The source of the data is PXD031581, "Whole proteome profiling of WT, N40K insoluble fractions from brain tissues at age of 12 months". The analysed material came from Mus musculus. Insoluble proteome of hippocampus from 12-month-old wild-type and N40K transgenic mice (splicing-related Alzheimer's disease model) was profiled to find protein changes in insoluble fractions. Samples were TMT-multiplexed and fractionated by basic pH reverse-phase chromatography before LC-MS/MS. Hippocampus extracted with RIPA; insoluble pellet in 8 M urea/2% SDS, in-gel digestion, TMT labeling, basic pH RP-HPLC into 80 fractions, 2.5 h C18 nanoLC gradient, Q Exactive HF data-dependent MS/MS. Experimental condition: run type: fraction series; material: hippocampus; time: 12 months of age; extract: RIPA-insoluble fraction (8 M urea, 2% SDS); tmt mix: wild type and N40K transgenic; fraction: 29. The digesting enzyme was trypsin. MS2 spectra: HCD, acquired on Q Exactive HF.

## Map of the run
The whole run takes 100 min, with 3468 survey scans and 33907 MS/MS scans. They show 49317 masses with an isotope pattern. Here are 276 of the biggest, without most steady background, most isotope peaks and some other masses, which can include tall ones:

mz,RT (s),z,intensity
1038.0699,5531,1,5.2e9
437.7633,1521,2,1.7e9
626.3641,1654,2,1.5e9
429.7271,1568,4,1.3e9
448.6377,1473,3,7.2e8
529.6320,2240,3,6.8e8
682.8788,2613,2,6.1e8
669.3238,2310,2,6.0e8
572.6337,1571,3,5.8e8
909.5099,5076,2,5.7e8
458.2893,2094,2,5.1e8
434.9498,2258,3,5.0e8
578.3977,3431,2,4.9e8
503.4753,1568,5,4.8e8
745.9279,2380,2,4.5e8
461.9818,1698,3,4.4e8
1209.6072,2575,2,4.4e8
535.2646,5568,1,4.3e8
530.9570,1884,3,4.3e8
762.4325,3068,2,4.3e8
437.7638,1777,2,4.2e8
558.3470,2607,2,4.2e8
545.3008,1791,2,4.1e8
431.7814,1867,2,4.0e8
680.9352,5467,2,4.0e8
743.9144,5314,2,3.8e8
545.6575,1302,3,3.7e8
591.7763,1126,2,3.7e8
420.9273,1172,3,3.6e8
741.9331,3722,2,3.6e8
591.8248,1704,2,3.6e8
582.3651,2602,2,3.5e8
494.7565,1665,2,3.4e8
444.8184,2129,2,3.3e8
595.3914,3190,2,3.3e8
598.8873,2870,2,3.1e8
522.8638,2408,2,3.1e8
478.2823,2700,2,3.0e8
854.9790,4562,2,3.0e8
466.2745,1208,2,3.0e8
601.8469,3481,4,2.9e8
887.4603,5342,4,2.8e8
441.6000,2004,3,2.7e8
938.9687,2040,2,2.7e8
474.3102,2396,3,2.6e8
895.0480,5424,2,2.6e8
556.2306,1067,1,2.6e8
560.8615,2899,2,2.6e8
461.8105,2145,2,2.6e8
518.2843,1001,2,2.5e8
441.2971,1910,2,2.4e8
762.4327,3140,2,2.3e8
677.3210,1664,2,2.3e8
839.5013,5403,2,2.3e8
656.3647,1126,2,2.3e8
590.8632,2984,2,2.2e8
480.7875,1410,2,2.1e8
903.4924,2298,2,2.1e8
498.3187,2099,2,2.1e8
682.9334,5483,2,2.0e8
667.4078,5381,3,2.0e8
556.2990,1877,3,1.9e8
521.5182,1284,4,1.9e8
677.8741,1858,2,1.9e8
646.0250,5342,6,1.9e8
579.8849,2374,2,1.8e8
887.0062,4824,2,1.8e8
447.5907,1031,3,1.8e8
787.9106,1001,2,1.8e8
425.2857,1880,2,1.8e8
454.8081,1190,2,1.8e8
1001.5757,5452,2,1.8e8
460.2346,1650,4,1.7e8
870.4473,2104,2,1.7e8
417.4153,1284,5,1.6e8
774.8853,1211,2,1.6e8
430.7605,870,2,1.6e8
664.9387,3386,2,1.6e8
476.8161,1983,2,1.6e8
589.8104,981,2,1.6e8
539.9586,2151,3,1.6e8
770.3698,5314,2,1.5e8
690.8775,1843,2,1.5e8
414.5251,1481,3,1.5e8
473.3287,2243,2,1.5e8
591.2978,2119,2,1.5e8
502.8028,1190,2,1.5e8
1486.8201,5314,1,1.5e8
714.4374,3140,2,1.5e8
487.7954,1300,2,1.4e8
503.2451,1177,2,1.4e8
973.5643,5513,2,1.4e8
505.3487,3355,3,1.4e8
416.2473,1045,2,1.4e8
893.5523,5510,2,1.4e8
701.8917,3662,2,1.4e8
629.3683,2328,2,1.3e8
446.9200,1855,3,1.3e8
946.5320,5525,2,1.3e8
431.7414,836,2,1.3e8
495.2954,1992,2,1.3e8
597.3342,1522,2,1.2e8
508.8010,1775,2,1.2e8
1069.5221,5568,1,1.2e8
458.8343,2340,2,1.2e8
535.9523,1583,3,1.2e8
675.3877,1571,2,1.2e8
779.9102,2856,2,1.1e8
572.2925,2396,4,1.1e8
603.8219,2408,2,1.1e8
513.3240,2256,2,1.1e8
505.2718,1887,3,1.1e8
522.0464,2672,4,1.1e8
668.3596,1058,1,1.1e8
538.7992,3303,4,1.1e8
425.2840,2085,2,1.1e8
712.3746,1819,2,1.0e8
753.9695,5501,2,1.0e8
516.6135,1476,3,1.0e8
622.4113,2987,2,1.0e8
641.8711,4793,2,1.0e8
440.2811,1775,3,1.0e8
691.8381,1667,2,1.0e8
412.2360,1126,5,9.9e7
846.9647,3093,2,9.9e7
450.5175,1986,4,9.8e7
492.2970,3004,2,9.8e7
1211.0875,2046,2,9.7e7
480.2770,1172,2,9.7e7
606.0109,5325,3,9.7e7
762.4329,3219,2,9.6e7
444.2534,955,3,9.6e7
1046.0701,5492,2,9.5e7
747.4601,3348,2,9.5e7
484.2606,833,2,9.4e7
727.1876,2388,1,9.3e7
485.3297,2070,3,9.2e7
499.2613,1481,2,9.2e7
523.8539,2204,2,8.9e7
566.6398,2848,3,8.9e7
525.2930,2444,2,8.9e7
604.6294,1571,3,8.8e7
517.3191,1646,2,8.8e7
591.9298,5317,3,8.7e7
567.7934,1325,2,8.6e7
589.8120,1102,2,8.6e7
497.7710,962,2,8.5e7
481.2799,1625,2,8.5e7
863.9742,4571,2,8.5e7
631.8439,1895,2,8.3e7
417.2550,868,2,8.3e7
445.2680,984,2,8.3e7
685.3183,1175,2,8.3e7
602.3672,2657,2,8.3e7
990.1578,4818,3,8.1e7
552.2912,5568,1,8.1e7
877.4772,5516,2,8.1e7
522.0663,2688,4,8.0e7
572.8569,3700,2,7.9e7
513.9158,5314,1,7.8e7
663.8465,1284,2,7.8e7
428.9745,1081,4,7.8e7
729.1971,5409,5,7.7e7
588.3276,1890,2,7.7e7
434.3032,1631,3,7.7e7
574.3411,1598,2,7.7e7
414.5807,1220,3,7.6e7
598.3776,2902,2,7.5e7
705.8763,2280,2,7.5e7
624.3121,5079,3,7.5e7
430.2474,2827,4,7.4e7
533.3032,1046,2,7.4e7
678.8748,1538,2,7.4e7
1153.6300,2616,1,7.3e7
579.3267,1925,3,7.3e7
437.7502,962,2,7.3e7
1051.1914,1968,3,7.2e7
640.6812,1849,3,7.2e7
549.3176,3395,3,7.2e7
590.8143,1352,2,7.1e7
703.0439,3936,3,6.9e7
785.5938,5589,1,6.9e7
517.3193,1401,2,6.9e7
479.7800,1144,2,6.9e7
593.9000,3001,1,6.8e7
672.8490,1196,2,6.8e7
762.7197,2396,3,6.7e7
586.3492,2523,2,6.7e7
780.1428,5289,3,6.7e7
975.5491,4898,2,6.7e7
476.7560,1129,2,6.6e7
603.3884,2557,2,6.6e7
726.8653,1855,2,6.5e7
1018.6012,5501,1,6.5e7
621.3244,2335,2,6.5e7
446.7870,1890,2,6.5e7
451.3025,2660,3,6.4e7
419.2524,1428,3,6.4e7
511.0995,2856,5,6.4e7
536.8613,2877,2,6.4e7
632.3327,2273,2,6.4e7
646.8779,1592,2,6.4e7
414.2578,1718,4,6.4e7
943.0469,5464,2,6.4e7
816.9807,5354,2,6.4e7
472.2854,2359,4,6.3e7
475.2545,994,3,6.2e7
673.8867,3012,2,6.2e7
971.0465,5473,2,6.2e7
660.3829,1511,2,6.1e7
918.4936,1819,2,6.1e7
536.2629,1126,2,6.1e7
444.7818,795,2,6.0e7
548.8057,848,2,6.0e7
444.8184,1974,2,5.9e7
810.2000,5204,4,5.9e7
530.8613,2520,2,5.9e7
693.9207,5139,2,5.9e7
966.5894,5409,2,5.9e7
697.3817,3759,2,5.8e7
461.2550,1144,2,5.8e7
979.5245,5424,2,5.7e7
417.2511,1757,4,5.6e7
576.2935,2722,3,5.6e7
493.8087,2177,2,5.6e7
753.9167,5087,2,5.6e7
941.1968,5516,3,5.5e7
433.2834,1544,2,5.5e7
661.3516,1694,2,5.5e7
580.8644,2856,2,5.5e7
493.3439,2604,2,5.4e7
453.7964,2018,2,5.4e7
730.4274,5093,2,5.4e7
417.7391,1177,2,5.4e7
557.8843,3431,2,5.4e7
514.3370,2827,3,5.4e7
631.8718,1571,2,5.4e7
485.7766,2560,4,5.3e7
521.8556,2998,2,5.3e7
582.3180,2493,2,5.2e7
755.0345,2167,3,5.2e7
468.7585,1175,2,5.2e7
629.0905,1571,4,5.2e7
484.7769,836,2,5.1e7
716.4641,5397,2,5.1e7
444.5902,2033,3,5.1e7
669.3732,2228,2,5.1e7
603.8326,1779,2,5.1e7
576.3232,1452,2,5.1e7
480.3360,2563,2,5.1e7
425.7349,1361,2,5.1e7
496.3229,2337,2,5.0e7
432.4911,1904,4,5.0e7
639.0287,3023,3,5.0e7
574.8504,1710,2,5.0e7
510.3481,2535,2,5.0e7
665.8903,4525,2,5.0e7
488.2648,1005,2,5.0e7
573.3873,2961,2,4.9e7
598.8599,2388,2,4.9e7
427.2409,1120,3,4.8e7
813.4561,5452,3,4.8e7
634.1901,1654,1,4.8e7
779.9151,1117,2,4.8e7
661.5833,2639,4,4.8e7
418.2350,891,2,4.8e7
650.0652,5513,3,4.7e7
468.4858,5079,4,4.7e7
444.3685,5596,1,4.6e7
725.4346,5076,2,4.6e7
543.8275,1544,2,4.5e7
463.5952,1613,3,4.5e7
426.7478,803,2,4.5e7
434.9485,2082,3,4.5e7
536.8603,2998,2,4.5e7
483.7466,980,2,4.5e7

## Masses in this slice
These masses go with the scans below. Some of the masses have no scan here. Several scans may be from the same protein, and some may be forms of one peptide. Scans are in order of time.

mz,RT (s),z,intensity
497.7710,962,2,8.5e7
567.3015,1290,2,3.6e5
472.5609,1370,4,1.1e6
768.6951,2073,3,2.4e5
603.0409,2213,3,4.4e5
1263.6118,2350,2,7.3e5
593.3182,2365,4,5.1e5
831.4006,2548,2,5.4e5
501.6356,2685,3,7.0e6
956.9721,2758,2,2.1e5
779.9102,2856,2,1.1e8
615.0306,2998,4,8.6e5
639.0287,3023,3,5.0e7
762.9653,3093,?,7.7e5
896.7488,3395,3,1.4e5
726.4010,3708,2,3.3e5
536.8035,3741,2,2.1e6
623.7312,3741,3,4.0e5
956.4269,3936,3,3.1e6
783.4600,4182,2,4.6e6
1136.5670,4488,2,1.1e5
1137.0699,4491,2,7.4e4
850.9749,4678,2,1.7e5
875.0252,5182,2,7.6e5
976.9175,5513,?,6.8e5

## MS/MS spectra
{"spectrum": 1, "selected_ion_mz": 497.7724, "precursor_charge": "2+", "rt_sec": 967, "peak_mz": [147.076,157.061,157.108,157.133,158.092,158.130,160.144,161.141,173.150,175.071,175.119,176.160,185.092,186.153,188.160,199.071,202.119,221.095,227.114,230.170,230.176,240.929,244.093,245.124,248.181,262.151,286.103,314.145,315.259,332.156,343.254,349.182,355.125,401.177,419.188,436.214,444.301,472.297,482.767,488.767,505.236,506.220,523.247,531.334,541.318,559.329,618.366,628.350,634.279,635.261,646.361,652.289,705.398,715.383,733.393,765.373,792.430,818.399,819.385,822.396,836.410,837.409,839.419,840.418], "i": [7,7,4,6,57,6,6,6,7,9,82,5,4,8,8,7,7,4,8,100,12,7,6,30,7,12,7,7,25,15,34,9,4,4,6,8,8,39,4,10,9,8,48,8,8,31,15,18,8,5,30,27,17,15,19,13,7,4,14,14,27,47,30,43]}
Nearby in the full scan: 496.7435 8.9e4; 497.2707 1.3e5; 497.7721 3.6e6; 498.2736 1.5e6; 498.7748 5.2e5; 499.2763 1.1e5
Identified fragments: whole tag = 230.170 | y1 = 175.119 | y1-NH3 = 158.092 | y5 = 523.247 | b2 = 472.297 | b1 = 343.254 | b3 = 559.329 | b4 = 646.361 | y2-NH3 = 245.124 | y6 = 652.289 | a1 = 315.259 | b5 = 733.393 | b4-H2O = 628.350 | a5 = 705.398 | b5-H2O = 715.383 | a4 = 618.366 | y3-NH3 = 332.156 | y2 = 262.151 | precursor-H2O++ = 488.767 | y5-H2O = 505.236 | internal SS = 175.071 | y3 = 349.182 | b3-H2O = 541.318 | y6-H2O = 634.279 | a2 = 444.301 | y4 = 436.214 | a3 = 531.334 | y5-NH3 = 506.220 | internal SS-CO = 147.076 | internal SS-H2O = 157.061 | y4-NH3 = 419.188 | y6-NH3 = 635.261 | y1-H2O = 157.108
Leading candidate: [+229.1629]-IESSSSR, very high, 99%
From: Basement membrane-specific heparan sulfate proteoglycan core protein (Hspg2, Q05793)

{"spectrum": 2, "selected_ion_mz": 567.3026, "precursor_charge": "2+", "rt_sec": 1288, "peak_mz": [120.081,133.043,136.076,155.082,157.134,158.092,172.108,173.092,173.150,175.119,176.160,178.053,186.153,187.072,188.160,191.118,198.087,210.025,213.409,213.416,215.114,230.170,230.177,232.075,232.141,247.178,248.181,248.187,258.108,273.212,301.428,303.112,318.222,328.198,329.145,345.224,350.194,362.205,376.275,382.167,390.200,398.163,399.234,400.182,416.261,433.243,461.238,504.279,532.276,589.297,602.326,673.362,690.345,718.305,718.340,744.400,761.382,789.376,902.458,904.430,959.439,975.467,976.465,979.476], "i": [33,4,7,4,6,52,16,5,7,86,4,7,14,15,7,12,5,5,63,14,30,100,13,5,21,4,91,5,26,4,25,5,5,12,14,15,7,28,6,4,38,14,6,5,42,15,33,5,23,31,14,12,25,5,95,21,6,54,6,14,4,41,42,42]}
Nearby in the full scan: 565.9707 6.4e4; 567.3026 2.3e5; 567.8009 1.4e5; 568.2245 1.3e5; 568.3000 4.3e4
Identified fragments: whole tag = 230.170 | b5 = 718.340 | y1 = 175.119 | b6 = 789.376 | y1-NH3 = 158.092 | y4 = 416.261 | b1 = 390.200 | b2 = 461.238 | b4 = 589.297 | y2-NH3 = 215.114 | a1 = 362.205 | internal AGE = 258.108 | a5 = 690.345 | b3 = 532.276 | y2 = 232.141 | y8 = 744.400 | y3 = 345.224 | a2 = 433.243 | internal GE = 187.072 | internal AAGE = 329.145 | y6 = 602.326 | y3-NH3 = 328.198 | y7 = 673.362 | a6 = 761.382 | y4-NH3 = 399.234 | b7 = 902.458 | a3 = 504.279 | imm(C(cam)) = 133.043
Leading candidate: [+229.1629]-C[+57.0215]AAGEALGR, very high, 99%
From: HEAT repeat-containing protein 5B (Heatr5b, Q8C547)

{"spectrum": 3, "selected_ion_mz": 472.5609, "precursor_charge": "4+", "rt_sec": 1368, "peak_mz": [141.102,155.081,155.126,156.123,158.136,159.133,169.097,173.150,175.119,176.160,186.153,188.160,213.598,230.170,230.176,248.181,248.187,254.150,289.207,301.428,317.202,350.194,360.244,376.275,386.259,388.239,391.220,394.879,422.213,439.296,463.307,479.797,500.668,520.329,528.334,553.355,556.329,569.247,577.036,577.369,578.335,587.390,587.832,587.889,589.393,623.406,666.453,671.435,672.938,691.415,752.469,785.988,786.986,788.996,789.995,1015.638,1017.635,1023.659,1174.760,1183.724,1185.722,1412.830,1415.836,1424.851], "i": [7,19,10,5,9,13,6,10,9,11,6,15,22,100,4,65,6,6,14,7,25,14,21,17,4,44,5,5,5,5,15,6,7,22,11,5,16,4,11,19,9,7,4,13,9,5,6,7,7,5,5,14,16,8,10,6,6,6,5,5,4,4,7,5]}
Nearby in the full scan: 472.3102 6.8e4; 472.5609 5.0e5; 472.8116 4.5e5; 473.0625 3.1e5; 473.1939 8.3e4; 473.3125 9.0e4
Identified fragments: whole tag = 230.170 | b2 = 388.239 | b1 = 317.202 | y3 = 520.329 | a2 = 360.244 | y1 = 376.275 | b4 = 556.329 | y2 = 463.307 | a1 = 289.207 | a4 = 528.334 | y8+++ = 500.668 | y6++ = 666.453 | internal PAPK[+229.1629] = 623.406 | y4++ = 439.296
Leading candidate: [+229.1629]-SAPAPK[+229.1629]K[+229.1629]GSK[+229.1629], very high, 99%
From: Histone H2B type 1-C/E/G (H2bc4, Q6ZWY9) (or a close relative)

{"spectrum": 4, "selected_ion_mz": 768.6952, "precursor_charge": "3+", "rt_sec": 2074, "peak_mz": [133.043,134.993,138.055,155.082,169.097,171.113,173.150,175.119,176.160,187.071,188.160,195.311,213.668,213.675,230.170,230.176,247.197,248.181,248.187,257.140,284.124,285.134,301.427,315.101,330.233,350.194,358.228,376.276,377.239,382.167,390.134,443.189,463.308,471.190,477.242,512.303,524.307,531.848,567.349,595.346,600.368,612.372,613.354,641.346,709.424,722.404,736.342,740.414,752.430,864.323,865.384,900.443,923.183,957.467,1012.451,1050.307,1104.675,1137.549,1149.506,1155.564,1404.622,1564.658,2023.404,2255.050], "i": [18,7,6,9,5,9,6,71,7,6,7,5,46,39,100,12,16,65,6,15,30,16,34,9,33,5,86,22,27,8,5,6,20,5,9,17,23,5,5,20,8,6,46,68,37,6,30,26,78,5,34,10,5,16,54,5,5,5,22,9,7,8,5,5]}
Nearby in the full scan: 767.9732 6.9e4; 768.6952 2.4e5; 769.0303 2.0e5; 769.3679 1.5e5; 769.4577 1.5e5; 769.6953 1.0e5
Identified fragments: whole tag = 230.170 | b1 = 358.228 | y1 = 175.119 | b4 = 641.346 | y8 = 1012.451 | a4 = 613.354 | y7 = 865.384 | a1 = 330.233 | internal PGE = 284.124 | y6 = 736.342 | b5 = 740.414 | y9 = 1149.506 | imm(C(cam)) = 133.043 | b3 = 512.303 | b7 = 957.467 | b6 = 900.443 | b9 = 1155.564 | y4 = 477.242 | y13 = 1564.658 | y12 = 1404.622 | b5-H2O = 722.404 | b9-H2O = 1137.549
Leading candidate: [+229.1629]-QPGEVC[+57.0215]GPTHFQ[+0.9840]C[+57.0215]VSTNR, very high, 98%
From: Basement membrane-specific heparan sulfate proteoglycan core protein (Hspg2, Q05793)

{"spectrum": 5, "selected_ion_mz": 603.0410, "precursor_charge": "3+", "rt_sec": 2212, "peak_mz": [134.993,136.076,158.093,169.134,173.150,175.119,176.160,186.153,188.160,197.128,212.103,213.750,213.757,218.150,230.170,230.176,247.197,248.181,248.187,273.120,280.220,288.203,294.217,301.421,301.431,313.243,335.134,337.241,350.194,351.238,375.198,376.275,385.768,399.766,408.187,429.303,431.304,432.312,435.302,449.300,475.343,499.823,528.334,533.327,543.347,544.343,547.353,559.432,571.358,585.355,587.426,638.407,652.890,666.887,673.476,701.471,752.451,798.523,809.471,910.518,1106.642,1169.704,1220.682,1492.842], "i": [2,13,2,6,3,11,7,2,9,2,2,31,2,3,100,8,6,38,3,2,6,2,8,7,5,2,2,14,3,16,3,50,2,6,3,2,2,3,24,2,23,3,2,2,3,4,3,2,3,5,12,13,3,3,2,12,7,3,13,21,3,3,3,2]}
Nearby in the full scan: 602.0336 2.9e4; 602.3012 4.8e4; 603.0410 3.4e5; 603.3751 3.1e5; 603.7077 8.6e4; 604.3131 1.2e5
Identified fragments: whole tag = 230.170 | y1 = 376.275 | y2 = 475.343 | y6 = 910.518 | b2++ = 351.238 | y3 = 638.407 | imm(Y) = 136.076 | y5 = 809.471 | b2 = 701.471 | b1 = 587.426 | b1++ = 294.217 | y4 = 752.451 | b3++ = 399.766 | b7++ = 585.355 | b5++ = 499.823 | b7 = 1169.704 | b8++ = 666.887 | b3 = 798.523 | y8 = 1106.642 | y9 = 1220.682 | internal GNY = 335.134 | internal TGN = 273.120 | b4++ = 449.300 | a1 = 559.432 | a2 = 673.476 | b6++ = 528.334
Leading candidate: [+229.1629]-K[+229.1629]NPVTGNYVK[+229.1629], very high, 99%
From: 5'-AMP-activated protein kinase catalytic subunit alpha-2 (Prkaa2, Q8BRK8)

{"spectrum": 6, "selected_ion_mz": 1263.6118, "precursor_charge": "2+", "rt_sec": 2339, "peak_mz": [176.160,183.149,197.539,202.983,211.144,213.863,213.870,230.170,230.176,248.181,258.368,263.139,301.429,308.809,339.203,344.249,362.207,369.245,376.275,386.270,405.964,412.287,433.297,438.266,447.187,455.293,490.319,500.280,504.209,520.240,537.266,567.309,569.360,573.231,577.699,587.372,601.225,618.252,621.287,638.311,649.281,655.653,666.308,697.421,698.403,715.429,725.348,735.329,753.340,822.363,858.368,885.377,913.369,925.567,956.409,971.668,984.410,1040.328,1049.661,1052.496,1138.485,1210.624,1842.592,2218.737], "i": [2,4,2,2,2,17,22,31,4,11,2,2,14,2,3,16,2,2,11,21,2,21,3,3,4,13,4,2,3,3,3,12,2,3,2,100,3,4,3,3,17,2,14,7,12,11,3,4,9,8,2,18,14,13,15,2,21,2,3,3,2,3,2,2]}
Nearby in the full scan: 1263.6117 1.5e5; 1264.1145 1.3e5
Identified fragments: y4 = 587.372 | whole tag = 230.170 | b1 = 386.270 | b6 = 984.410 | a5 = 885.377 | b3-NH3 = 649.281 | a6 = 956.409 | b3 = 666.308 | b5 = 913.369 | y7 = 925.567 | y5-NH3 = 698.403 | y1 = 376.275 | y5 = 715.429 | b4 = 753.340 | b4-H2O = 735.329 | internal PGYEGN = 618.252 | internal PI-CO = 183.149 | y3 = 490.319 | internal PGYE = 447.187 | a3 = 638.311 | y2 = 433.297 | internal PIQ = 339.203 | internal PGYEG = 504.209 | b2-NH3 = 520.240 | a4 = 725.348 | b2 = 537.266 | b8 = 1138.485 | y4-H2O = 569.360 | internal PI = 211.144
Leading candidate: [+229.1629]-RC[+47.9847]ESC[+57.0215]APGYEGNPIQPGGK[+229.1629], high, 90%
From: Basement membrane-specific heparan sulfate proteoglycan core protein (Hspg2, Q05793)

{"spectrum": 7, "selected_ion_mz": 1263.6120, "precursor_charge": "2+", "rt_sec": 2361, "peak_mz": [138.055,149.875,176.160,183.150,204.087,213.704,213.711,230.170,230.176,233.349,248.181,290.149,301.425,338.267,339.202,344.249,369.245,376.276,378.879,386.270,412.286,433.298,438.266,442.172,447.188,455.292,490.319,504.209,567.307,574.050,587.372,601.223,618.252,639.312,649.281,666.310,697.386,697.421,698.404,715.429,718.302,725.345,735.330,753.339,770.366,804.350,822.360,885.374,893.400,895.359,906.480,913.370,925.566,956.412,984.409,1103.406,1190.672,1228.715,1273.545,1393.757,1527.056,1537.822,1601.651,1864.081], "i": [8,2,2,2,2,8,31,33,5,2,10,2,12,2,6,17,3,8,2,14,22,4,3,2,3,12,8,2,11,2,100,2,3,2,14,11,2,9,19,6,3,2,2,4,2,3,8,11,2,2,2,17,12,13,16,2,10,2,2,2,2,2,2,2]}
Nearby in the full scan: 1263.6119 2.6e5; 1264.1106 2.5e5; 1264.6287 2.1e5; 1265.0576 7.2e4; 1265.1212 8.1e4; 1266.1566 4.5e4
The same precursor as scan 6 and at about the same time. Recurring here: scan 6's b5, b6, y1, y2, y3, y4, y5 and y7.
Identified fragments: y4 = 587.372 | whole tag = 230.170 | y5-NH3 = 698.404 | b5 = 913.370 | b6 = 984.409 | b3-NH3 = 649.281 | b1 = 386.270 | a6 = 956.412 | y7 = 925.566 | b3 = 666.310 | a5 = 885.374 | y1 = 376.276 | y3 = 490.319 | y5 = 715.429 | internal PIQ = 339.202 | b4 = 753.339 | y2 = 433.298 | internal PGYEGN = 618.252 | internal PGYE = 447.188 | b5-H2O = 895.359 | b4-H2O = 735.330 | b12 = 1601.651 | a4 = 725.345 | internal PGYEG = 504.209
Leading candidate: [+229.1629]-RC[+47.9847]ESC[+57.0215]APGYEGNPIQPGGK[+229.1629], high, 90%
From: Basement membrane-specific heparan sulfate proteoglycan core protein (Hspg2, Q05793)

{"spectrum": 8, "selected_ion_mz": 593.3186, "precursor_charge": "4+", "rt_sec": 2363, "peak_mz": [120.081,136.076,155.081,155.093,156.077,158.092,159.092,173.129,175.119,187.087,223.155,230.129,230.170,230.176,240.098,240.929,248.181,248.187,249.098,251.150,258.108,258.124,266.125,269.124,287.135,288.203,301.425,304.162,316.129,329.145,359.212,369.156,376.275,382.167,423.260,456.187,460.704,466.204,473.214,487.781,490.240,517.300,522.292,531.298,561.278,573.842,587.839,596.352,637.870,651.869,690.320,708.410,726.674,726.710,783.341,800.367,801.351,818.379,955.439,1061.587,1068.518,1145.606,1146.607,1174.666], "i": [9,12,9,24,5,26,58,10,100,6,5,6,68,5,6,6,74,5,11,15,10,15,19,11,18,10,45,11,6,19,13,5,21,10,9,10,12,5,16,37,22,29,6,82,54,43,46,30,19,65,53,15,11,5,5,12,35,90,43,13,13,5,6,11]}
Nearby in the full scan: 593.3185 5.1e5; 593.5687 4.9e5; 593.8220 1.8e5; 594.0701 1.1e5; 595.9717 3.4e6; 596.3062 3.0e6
Identified fragments: y1 = 175.119 | y6 = 818.379 | b5++ = 531.298 | whole tag = 230.170 | b7++ = 651.869 | imm(W) = 159.092 | y4 = 561.278 | y5 = 690.320 | b6++ = 587.839 | y7 = 955.439 | b4++ = 487.781 | y6-NH3 = 801.351 | y1-NH3 = 158.092 | y3 = 490.240 | internal HQ = 266.125 | internal QEA = 329.145 | y2-NH3 = 287.135 | y3-NH3 = 473.214 | internal LH = 251.150 | b8++ = 708.410 | internal AW = 258.124 | b5 = 1061.587 | y8 = 1068.518 | b1 = 359.212 | y6-H2O = 800.367 | y2 = 304.162 | b6 = 1174.666 | internal QE = 258.108 | b3++ = 423.260 | b5-H2O++ = 522.292 | internal QE-H2O = 240.098 | internal WE = 316.129 | internal AW-CO = 230.129 | internal HQEA = 466.204 | internal LH-CO = 223.155
Leading candidate: [+229.1629]-EK[+229.1629]EESLQLHQEAWER, very high, 99%
From: Regulator of nonsense transcripts 2 (Upf2, A2AT37)

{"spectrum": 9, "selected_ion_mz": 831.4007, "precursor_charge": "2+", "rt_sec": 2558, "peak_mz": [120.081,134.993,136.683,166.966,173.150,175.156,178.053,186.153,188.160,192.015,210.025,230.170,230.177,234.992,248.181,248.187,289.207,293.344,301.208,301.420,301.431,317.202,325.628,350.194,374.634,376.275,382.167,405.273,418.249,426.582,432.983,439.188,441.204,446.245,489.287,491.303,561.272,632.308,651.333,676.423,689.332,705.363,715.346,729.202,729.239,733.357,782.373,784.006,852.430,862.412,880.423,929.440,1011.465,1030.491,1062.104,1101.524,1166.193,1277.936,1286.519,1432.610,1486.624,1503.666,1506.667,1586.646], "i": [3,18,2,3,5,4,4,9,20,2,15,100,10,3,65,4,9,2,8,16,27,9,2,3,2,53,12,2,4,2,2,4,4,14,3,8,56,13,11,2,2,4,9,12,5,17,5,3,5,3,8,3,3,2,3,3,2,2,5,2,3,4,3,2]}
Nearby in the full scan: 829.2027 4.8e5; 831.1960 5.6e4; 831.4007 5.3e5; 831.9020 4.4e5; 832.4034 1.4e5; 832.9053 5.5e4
Identified fragments: whole tag = 230.170 | b3 = 561.272 | y1 = 376.275 | b5 = 733.357 | b2 = 446.245 | b4 = 632.308 | y3 = 651.333 | b5-H2O = 715.346 | b1 = 317.202 | a1 = 289.207 | y2 = 491.303 | b6 = 880.423 | a6 = 852.430 | y4 = 782.373 | b9 = 1286.519 | a5 = 705.363 | a2 = 418.249 | y5 = 929.440 | b7 = 1011.465 | imm(F) = 120.081 | y7 = 1101.524 | b6-H2O = 862.412 | y6 = 1030.491
Leading candidate: [+229.1629]-SEDATFMC[+57.0215]DK[+229.1629], very high, 99%
From: Transcriptional repressor NF-X1 (Nfx1, B1AY10)

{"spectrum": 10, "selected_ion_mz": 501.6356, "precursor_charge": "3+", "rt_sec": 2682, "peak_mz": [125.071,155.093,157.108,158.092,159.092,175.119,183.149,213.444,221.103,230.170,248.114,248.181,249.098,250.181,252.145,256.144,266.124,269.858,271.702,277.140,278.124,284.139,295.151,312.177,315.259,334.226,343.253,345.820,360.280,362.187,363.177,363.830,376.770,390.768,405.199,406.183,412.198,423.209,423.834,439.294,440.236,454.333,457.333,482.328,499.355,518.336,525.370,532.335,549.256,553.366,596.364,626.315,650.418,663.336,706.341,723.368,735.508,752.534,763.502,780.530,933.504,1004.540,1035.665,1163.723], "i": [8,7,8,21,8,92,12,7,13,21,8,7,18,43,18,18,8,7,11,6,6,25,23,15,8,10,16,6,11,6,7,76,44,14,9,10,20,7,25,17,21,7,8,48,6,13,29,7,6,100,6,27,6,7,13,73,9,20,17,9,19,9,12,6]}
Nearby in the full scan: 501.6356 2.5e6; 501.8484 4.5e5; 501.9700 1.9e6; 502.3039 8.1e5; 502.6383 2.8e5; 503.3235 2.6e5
Identified fragments: b3-NH3 = 553.366 | y1 = 175.119 | y5 = 723.368 | b2-NH3 = 482.328 | b2++ = 250.181 | y4 = 626.315 | internal PW = 284.139 | y2-NH3 = 295.151 | y3 = 440.236 | whole tag = 230.170 | y1-NH3 = 158.092 | internal PWQ = 412.198 | a5 = 752.534 | y7 = 933.504 | internal PW-CO = 256.144 | b6++ = 439.294 | b5-NH3 = 763.502 | b1 = 343.253 | y2 = 312.177 | b5++ = 390.768 | y5-NH3 = 706.341 | b4++ = 334.226 | b5 = 780.530 | y8 = 1004.540 | internal QH = 266.124 | a1 = 315.259 | y1-H2O = 157.108 | imm(W) = 159.092 | y3-NH3 = 423.209 | b7++ = 532.335 | y5++ = 362.187 | internal PWQH = 549.256 | b8++ = 596.364 | b4-NH3 = 650.418 | b2 = 499.355
Leading candidate: [+229.1629]-LRAPLPWQHR, very high, 99%
From: Basement membrane-specific heparan sulfate proteoglycan core protein (Hspg2, Q05793)

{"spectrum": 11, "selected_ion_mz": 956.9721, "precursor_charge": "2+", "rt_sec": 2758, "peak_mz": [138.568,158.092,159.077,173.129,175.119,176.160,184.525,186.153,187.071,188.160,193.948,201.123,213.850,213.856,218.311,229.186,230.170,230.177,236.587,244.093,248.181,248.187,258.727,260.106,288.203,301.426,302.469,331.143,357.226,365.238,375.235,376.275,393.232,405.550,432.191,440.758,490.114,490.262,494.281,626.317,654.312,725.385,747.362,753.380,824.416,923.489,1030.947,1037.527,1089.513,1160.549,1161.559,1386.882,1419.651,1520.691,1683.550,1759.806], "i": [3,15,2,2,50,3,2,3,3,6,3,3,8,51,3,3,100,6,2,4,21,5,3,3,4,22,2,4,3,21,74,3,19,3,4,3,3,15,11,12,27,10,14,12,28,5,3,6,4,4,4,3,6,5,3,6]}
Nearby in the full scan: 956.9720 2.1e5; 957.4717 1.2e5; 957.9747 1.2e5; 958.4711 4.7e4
Identified fragments: whole tag = 230.170 | y3 = 375.235 | y1 = 175.119 | b5 = 824.416 | b3 = 654.312 | a1 = 365.238 | b1 = 393.232 | y1-NH3 = 158.092 | y4 = 490.262 | y7 = 747.362 | a3 = 626.317 | b4 = 753.380 | b2 = 494.281 | a4 = 725.385 | y13 = 1419.651 | b7 = 1037.527 | y14 = 1520.691 | b6 = 923.489 | y2 = 288.203 | internal NE = 244.093 | internal TC[+57.0215]VA = 432.191 | internal C[+57.0215]VA = 331.143 | y11 iso1 = 1161.559 | y10 = 1089.513 | y11 = 1160.549 | y3-H2O = 357.226 | internal SL = 201.123 | internal GE = 187.071 | internal C[+57.0215]V = 260.106 | internal SL-CO = 173.129 | internal GE-CO = 159.077
Leading candidate: [+229.1629]-YTC[+57.0215]VAVNEAGEDSLR, very high, 99%
From: Hemicentin-1 (Hmcn1, D3YXG0)

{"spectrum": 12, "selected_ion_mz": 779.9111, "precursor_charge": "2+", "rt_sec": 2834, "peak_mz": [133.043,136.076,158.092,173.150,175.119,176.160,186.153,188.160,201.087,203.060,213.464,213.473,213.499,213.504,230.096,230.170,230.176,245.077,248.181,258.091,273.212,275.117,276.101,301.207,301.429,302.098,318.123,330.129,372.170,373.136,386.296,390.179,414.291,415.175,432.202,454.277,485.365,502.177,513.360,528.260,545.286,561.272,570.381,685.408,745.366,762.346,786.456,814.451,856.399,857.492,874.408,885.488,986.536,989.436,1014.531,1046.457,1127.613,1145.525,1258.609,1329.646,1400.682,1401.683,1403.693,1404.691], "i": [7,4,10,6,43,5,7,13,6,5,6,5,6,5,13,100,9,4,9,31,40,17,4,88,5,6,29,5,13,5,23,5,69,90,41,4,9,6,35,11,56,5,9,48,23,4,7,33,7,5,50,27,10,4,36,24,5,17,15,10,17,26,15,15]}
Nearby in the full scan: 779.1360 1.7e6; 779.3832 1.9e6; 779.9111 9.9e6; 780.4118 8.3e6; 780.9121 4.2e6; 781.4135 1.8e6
Identified fragments: whole tag = 230.170 | y3-NH3 = 415.175 | b1 = 301.207 | b2 = 414.291 | y4 = 545.286 | y7 = 874.408 | b5 = 685.408 | y1 = 175.119 | y3 = 432.202 | a1 = 273.212 | b8 = 1014.531 | b3 = 513.360 | b6 = 814.451 | internal PC[+57.0215] = 258.091 | y2-NH3 = 318.123 | b7 = 885.488 | y9 = 1046.457 | y6 = 745.366 | a2 = 386.296 | y10 = 1145.525 | y11 = 1258.609 | internal PC[+57.0215]-CO = 230.096 | y4-NH3 = 528.260 | y1-NH3 = 158.092 | a8 = 986.536 | a3 = 485.365 | b4 = 570.381 | imm(C(cam)) = 133.043 | a6 = 786.456 | y7-H2O = 856.399 | internal EA = 201.087 | internal GDE = 302.098 | internal GDEA = 373.136 | internal EAE = 330.129 | b9 = 1127.613 | a7 = 857.492 | y8 = 989.436 | internal DE = 245.077
Leading candidate: [+229.1629]-ALVGDEAELPC[+57.0215]R, very high, 99%
From: Myelin-oligodendrocyte glycoprotein (Mog, Q61885)

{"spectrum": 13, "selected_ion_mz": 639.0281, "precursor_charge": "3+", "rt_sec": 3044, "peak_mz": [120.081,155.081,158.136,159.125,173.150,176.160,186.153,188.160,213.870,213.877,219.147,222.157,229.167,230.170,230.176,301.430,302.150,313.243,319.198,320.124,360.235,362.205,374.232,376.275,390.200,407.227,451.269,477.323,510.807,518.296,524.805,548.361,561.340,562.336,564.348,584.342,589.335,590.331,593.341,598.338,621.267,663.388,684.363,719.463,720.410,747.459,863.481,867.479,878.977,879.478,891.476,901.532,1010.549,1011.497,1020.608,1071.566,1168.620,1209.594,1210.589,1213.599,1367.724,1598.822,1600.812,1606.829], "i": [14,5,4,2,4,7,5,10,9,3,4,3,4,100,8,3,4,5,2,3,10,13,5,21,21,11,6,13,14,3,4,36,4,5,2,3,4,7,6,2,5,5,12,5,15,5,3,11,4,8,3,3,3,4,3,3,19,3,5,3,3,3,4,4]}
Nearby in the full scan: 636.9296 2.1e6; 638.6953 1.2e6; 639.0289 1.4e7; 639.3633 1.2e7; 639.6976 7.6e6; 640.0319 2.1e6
Identified fragments: whole tag = 230.170 | y3 = 548.361 | b1 = 390.200 | y1 = 376.275 | y9 = 1168.620 | y5 = 720.410 | imm(F) = 120.081 | a1 = 362.205 | y2 = 477.323 | b8++ = 684.363 | y6 = 867.479 | b4++ = 451.269 | b2 = 747.459 | a2 = 719.463 | y4 = 663.388 | b2++ = 374.232 | internal PGFFGD = 621.267 | internal PG = 155.081 | b6-H2O++ = 589.335 | b5++ = 524.805 | internal PGF = 302.150 | internal FGD = 320.124 | b8 = 1367.724 | y8 = 1071.566 | b4 = 901.532 | b6++ = 598.338
Leading candidate: [+229.1629]-C[+57.0215]K[+229.1629]PGFFGDATK[+229.1629], very high, 99%
From: Basement membrane-specific heparan sulfate proteoglycan core protein (Hspg2, Q05793)

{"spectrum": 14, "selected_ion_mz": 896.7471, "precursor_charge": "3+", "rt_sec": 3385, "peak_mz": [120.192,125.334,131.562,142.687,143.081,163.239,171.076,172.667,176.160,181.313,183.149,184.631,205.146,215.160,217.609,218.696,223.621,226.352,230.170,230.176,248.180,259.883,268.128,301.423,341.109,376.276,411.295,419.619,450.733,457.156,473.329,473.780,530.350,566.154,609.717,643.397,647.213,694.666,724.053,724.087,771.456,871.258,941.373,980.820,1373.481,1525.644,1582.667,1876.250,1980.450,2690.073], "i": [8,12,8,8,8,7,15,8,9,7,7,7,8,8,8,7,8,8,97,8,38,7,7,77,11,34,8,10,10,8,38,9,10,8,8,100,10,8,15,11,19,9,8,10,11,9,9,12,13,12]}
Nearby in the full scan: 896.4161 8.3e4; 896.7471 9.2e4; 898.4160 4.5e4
Identified fragments: none made
Leading candidate: not identified

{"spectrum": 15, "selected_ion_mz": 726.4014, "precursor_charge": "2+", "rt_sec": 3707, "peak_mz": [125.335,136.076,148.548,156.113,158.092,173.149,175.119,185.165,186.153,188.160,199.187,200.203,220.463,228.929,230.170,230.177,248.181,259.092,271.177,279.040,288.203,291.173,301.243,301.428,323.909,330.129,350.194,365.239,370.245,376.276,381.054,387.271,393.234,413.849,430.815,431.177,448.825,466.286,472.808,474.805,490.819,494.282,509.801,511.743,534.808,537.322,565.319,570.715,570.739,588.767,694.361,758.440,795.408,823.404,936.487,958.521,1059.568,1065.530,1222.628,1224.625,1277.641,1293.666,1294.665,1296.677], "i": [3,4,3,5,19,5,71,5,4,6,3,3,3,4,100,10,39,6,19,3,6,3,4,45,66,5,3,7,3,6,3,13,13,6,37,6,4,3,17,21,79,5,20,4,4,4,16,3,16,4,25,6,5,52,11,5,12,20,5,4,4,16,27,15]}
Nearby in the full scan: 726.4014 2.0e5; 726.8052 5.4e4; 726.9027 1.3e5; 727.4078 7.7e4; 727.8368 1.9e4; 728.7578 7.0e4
Identified fragments: whole tag = 230.170 | y1 = 175.119 | b5 = 823.404 | b4 = 694.361 | b7 = 1065.530 | y2-NH3 = 271.177 | y1-NH3 = 158.092 | b3 = 565.319 | b1 = 393.234 | y3 = 387.271 | y9 = 1059.568 | b6 = 936.487 | a1 = 365.239 | y6 = 758.440 | internal TAEE = 431.177 | y2 = 288.203 | y8 = 958.521 | b2 = 494.282 | a5 = 795.408 | internal AEE = 330.129 | imm(Y) = 136.076 | a3 = 537.322 | a2 = 466.286 | y3-NH3 = 370.245
Leading candidate: [+229.1629]-YTAEEIEVLR, very high, 99%
From: Calpain-7 (Capn7, Q9R1S8)

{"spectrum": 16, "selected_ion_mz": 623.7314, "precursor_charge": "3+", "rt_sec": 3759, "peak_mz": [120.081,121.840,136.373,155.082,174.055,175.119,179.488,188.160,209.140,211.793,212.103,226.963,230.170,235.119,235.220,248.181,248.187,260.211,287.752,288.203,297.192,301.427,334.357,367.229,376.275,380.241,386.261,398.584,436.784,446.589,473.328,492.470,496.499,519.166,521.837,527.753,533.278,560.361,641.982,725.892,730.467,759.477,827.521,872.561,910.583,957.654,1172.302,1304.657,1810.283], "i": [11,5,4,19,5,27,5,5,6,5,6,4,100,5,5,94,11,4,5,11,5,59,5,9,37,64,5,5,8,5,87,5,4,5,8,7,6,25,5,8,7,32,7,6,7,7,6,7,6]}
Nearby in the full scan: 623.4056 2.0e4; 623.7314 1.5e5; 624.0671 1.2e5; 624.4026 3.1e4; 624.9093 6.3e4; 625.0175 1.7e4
Identified fragments: whole tag = 230.170 | y2 = 473.328 | b3++ = 380.241 | y1 = 376.275 | b3 = 759.477 | y3 = 560.361 | b4++ = 436.784 | b6++ = 521.837 | y5 = 730.467 | y6 = 827.521 | b4 = 872.561 | internal GPG = 212.103
Leading candidate: [+229.1629]-K[+229.1629]GDLLGPGLSPK[+229.1629], very high, 99%
From: Hemicentin-1 (Hmcn1, D3YXG0)

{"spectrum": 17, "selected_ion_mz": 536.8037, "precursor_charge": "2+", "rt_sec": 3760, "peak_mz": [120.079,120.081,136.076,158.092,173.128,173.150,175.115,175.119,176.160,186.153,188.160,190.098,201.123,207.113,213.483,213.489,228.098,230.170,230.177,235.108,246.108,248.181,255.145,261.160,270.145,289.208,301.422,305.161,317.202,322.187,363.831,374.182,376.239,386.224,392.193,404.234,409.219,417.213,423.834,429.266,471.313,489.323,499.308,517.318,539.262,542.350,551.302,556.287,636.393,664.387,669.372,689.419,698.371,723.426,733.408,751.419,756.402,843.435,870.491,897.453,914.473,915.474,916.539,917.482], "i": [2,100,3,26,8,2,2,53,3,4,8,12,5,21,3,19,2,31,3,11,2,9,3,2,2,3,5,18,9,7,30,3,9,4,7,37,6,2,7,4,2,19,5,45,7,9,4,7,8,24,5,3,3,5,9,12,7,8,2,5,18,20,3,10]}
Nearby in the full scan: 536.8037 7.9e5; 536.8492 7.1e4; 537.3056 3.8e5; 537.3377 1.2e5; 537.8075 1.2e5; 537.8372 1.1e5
Identified fragments: imm(F) = 120.081 | y1 = 175.119 | b3 = 517.318 | b2 = 404.234 | whole tag = 230.170 | y1-NH3 = 158.092 | b4 = 664.387 | internal FS-CO = 207.113 | a3 = 489.323 | y2-NH3 = 305.161 | b5 = 751.419 | internal FS = 235.108 | b5-H2O = 733.408 | a2 = 376.239 | b1 = 317.202 | a4 = 636.393 | internal SI-CO = 173.128 | y2 = 322.187 | y4 = 556.287 | y6 = 756.402 | y4-NH3 = 539.262 | y3-NH3 = 392.193 | y3 = 409.219 | internal SI = 201.123 | y5 = 669.372 | b3-H2O = 499.308 | a5 = 723.426 | b2-H2O = 386.224 | a1 = 289.208 | internal IF = 261.160
Leading candidate: [+229.1629]-SSIFSFR, very high, 99%
From: Sodium channel protein type 8 subunit alpha (Scn8a, Q9WTU3)

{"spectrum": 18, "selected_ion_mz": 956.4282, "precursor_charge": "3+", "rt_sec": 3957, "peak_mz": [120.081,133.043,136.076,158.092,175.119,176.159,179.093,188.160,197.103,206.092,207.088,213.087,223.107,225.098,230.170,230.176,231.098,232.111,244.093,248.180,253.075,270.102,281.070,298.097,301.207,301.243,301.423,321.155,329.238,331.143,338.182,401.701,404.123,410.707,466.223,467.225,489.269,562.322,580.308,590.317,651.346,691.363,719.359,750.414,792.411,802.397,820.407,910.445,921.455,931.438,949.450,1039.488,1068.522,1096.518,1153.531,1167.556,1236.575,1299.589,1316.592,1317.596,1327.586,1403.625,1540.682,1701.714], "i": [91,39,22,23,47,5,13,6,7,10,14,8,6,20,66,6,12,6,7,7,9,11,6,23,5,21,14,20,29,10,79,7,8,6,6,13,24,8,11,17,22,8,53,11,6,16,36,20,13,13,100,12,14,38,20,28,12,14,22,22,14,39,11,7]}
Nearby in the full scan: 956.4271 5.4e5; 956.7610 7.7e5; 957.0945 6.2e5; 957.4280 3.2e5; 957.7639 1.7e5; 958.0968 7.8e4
Identified fragments: b6 = 949.450 | imm(F) = 120.081 | y2 = 338.182 | whole tag = 230.170 | b4 = 719.359 | y1 = 175.119 | imm(C(cam)) = 133.043 | y11 = 1403.625 | b7 = 1096.518 | b5 = 820.407 | b1 = 329.238 | b8 = 1167.556 | b2 = 489.269 | internal C[+57.0215]H = 298.097 | y1-NH3 = 158.092 | y10 iso1 = 1317.596 | imm(Y) = 136.076 | y5 = 651.346 | y10 = 1316.592 | a1 = 301.243 | y2-NH3 = 321.155 | y9 = 1153.531 | y7 = 910.445 | internal HS = 225.098 | b3 = 590.317 | b5-H2O = 802.397 | b9 = 1327.586 | a9 = 1299.589 | a7 = 1068.522 | internal HS-H2O = 207.088 | y3 = 467.225 | a6 = 921.455 | b6-H2O = 931.438 | y8 = 1039.488 | internal TE = 231.098 | y6 = 750.414 | y4 = 580.308 | y12 = 1540.682 | internal C[+57.0215]H-CO = 270.102 | internal C[+57.0215]VA = 331.143 | a3 = 562.322 | a4 = 691.363 | internal NEC[+57.0215] = 404.123 | internal TE-H2O = 213.087 | internal HS-CO = 197.103 | internal NE = 244.093 | a5 = 792.411
Leading candidate: [+229.1629]-VC[+57.0215]TETEFAC[+57.0215]HSYNEC[+57.0215]VALEYR, very high, 99%
From: Basement membrane-specific heparan sulfate proteoglycan core protein (Hspg2, Q05793)

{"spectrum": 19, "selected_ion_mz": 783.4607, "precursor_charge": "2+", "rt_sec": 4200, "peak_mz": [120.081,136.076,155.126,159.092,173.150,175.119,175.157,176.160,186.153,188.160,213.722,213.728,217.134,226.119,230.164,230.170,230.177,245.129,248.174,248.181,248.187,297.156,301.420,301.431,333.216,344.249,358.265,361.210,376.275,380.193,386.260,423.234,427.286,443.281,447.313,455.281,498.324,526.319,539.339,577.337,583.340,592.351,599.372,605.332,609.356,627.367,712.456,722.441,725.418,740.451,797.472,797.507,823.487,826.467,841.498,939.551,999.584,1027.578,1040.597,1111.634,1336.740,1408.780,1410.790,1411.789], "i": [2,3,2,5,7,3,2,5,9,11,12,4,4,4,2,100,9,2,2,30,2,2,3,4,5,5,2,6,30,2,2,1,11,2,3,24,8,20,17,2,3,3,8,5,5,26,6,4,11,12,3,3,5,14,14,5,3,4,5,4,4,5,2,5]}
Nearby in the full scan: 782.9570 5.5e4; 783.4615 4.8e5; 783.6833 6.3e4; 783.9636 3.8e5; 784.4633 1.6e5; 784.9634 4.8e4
Identified fragments: whole tag = 230.170 | y1 = 376.275 | b4 = 627.367 | b2 = 455.281 | b3 = 526.319 | y2 = 539.339 | b6 = 841.498 | y4 = 826.467 | b5 = 740.451 | y3 = 725.418 | a2 = 427.286 | a4 = 599.372 | a3 = 498.324 | a5 = 712.456 | b4-H2O = 609.356 | y6 = 1040.597 | b6-H2O = 823.487 | imm(W) = 159.092 | y5 = 939.551 | y7 = 1111.634 | b5-H2O = 722.441 | b7 = 1027.578 | imm(Y) = 136.076 | a7 = 999.584 | y1-H2O = 358.265
Leading candidate: [+229.1629]-PQATITWYK[+229.1629], very high, 99%
From: a variant or close relative of Basement membrane-specific heparan sulfate proteoglycan core protein (Hspg2, Q05793)

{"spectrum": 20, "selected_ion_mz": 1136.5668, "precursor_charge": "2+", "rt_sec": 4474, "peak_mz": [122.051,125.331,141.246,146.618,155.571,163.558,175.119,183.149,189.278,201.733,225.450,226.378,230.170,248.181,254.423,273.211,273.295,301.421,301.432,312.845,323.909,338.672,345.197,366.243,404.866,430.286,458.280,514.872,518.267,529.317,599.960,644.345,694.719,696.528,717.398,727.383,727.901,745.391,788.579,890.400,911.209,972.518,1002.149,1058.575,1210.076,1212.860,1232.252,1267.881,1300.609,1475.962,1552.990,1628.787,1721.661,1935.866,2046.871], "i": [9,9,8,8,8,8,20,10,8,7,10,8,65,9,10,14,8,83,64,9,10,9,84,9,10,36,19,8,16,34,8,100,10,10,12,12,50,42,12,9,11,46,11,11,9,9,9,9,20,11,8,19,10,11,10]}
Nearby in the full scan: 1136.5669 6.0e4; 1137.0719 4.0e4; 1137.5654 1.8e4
Identified fragments: b4 = 644.345 | b1 = 345.197 | whole tag = 230.170 | b7 = 972.518 | b5 = 745.391 | a2 = 430.286 | b3 = 529.317 | y1 = 175.119 | y11 = 1300.609 | b2 = 458.280 | y14 = 1628.787 | y4 = 518.267 | b5-H2O = 727.383 | a5 = 717.398 | y7 = 890.400
Leading candidate: [+229.1629]-DLADTLNPLAENEESQQR, very high, 99%
From: Rap guanine nucleotide exchange factor 5 (Rapgef5, Q8C0Q9)

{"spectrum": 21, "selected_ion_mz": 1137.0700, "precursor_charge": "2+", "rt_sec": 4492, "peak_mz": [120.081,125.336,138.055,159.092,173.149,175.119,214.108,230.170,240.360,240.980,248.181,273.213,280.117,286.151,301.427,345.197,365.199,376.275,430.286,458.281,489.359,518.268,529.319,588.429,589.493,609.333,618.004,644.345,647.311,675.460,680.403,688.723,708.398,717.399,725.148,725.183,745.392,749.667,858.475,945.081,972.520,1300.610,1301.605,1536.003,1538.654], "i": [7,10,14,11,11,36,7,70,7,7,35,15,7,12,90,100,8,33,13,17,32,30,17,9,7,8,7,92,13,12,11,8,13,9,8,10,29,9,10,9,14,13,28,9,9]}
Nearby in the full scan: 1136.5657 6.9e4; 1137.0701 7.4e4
Identified fragments: b1 = 345.197 | b4 = 644.345 | whole tag = 230.170 | y1 = 175.119 | y4 = 518.268 | b5 = 745.392 | y11 iso1 = 1301.605 | b3 = 529.319 | b2 = 458.281 | b7 = 972.520 | a2 = 430.286 | y11 = 1300.610 | y5 = 647.311 | y2-NH3 = 286.151 | b6 = 858.475 | a5 = 717.399
Leading candidate: [+229.1629]-DLADTLNPLAENEESQQR with an M+1 precursor, very high, 99%
From: Rap guanine nucleotide exchange factor 5 (Rapgef5, Q8C0Q9)

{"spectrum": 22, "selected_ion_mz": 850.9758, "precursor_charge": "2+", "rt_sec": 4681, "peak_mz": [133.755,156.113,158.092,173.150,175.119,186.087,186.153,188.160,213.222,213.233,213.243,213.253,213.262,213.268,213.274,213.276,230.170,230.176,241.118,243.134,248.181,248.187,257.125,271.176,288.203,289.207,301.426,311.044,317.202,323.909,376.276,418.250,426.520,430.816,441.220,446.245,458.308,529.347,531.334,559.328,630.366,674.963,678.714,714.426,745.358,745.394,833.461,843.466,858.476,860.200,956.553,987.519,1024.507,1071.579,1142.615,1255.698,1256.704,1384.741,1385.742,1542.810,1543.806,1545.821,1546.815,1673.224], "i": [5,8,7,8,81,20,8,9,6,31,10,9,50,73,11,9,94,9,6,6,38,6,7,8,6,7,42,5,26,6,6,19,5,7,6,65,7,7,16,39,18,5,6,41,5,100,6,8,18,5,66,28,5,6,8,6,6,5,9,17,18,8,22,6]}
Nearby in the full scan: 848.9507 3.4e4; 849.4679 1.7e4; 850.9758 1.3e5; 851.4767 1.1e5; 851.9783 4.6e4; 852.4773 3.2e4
Identified fragments: b5 = 745.394 | whole tag = 230.170 | y1 = 175.119 | y9 = 956.553 | b2 = 446.245 | y7 = 714.426 | b3 = 559.328 | b7 = 987.519 | b1 = 317.202 | internal GQ = 186.087 | a2 = 418.250 | b6 = 858.476 | b4 = 630.366 | a3 = 531.334 | y2-NH3 = 271.176 | y11 = 1142.615 | y8 = 843.466 | y4 = 458.308 | internal GQA = 257.125 | a1 = 289.207 | y5 = 529.347 | y1-NH3 = 158.092 | internal EI = 243.134 | y10 = 1071.579 | y2 = 288.203 | y12 iso1 = 1256.704 | y12 = 1255.698 | y13 = 1384.741
Leading candidate: [+229.1629]-SEIADLEGQAAVLR, very high, 99%
From: Ninein (Nin, Q61043)

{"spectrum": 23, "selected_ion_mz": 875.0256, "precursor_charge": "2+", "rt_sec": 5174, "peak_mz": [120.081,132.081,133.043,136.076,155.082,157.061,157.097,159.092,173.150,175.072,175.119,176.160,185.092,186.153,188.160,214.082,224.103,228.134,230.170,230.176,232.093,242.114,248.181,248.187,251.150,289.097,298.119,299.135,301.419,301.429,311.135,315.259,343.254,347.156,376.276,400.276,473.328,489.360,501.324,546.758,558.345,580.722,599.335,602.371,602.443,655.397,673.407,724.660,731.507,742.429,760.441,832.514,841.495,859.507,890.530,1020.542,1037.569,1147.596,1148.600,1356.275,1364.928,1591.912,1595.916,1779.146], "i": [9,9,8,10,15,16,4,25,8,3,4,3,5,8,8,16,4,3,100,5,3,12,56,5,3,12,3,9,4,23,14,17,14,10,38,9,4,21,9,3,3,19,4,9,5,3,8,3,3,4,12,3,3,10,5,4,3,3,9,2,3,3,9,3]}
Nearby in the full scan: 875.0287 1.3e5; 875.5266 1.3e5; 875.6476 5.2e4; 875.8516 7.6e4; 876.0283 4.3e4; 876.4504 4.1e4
Identified fragments: whole tag = 230.170 | y1 = 376.276 | y2 = 489.360 | a1 = 315.259 | b1 = 343.254 | b6 = 760.441 | b7 = 859.507 | b2 = 400.276 | b4 = 602.371 | b3 = 501.324 | b5 = 673.407 | imm(C(cam)) = 133.043 | y5 = 890.530 | y3 = 602.443 | b6-H2O = 742.429 | a3 = 473.328 | b9 = 1147.596 | b5-H2O = 655.397 | b7-H2O = 841.495
Leading candidate: [+229.1629]-LGTTASVC[+57.0215]QLLK[+229.1629], very high, 99%
From: Isoform 3 of Echinoderm microtubule-associated protein-like 2 (Eml2, Q7TNG5-3)

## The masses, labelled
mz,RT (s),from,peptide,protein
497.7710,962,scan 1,[+229.1629]-IESSSSR,Hspg2
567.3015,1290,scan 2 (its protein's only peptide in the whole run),[+229.1629]-C[+57.0215]AAGEALGR,Heatr5b (rests on one peptide)
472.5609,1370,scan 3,[+229.1629]-SAPAPK[+229.1629]K[+229.1629]GSK[+229.1629],H2bc4 (or a close relative)
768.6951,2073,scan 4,[+229.1629]-QPGEVC[+57.0215]GPTHFQ[+0.9840]C[+57.0215]VSTNR,Hspg2
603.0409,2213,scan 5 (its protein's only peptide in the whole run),[+229.1629]-K[+229.1629]NPVTGNYVK[+229.1629],Prkaa2 (rests on one peptide)
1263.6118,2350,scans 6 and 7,[+229.1629]-RC[+47.9847]ESC[+57.0215]APGYEGNPIQPGGK[+229.1629],Hspg2
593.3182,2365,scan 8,[+229.1629]-EK[+229.1629]EESLQLHQEAWER,Upf2
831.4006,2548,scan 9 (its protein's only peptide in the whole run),[+229.1629]-SEDATFMC[+57.0215]DK[+229.1629],Nfx1 (rests on one peptide)
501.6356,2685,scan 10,[+229.1629]-LRAPLPWQHR,Hspg2
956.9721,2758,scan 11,[+229.1629]-YTC[+57.0215]VAVNEAGEDSLR,Hmcn1
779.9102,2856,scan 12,[+229.1629]-ALVGDEAELPC[+57.0215]R,Mog
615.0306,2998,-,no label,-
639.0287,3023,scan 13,[+229.1629]-C[+57.0215]K[+229.1629]PGFFGDATK[+229.1629],Hspg2
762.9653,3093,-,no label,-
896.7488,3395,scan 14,no label,-
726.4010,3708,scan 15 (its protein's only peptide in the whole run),[+229.1629]-YTAEEIEVLR,Capn7 (rests on one peptide)
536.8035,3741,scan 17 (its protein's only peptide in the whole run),[+229.1629]-SSIFSFR,Scn8a (rests on one peptide)
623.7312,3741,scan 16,[+229.1629]-K[+229.1629]GDLLGPGLSPK[+229.1629],Hmcn1
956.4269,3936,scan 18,[+229.1629]-VC[+57.0215]TETEFAC[+57.0215]HSYNEC[+57.0215]VALEYR,Hspg2
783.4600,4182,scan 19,[+229.1629]-PQATITWYK[+229.1629],a variant or close relative of Hspg2
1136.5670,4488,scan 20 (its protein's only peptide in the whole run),[+229.1629]-DLADTLNPLAENEESQQR,Rapgef5 (rests on one peptide)
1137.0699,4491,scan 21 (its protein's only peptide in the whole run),[+229.1629]-DLADTLNPLAENEESQQR with an M+1 precursor,Rapgef5 (rests on one peptide)
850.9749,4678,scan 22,[+229.1629]-SEIADLEGQAAVLR,Nin
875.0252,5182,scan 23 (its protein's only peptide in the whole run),[+229.1629]-LGTTASVC[+57.0215]QLLK[+229.1629],Eml2 (rests on one peptide)
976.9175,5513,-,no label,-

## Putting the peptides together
- Scans 1, 4, 6, 7, 10, 13, 18 and 19: 7 peptides of Basement membrane-specific heparan sulfate proteoglycan core protein (Hspg2, Q05793) or of its close relatives.
- Scans 11 and 16: 2 peptides of Hemicentin-1 (Hmcn1, D3YXG0). These scans cover residues 2670-2681 and 2845-2859 of its 5634 residues.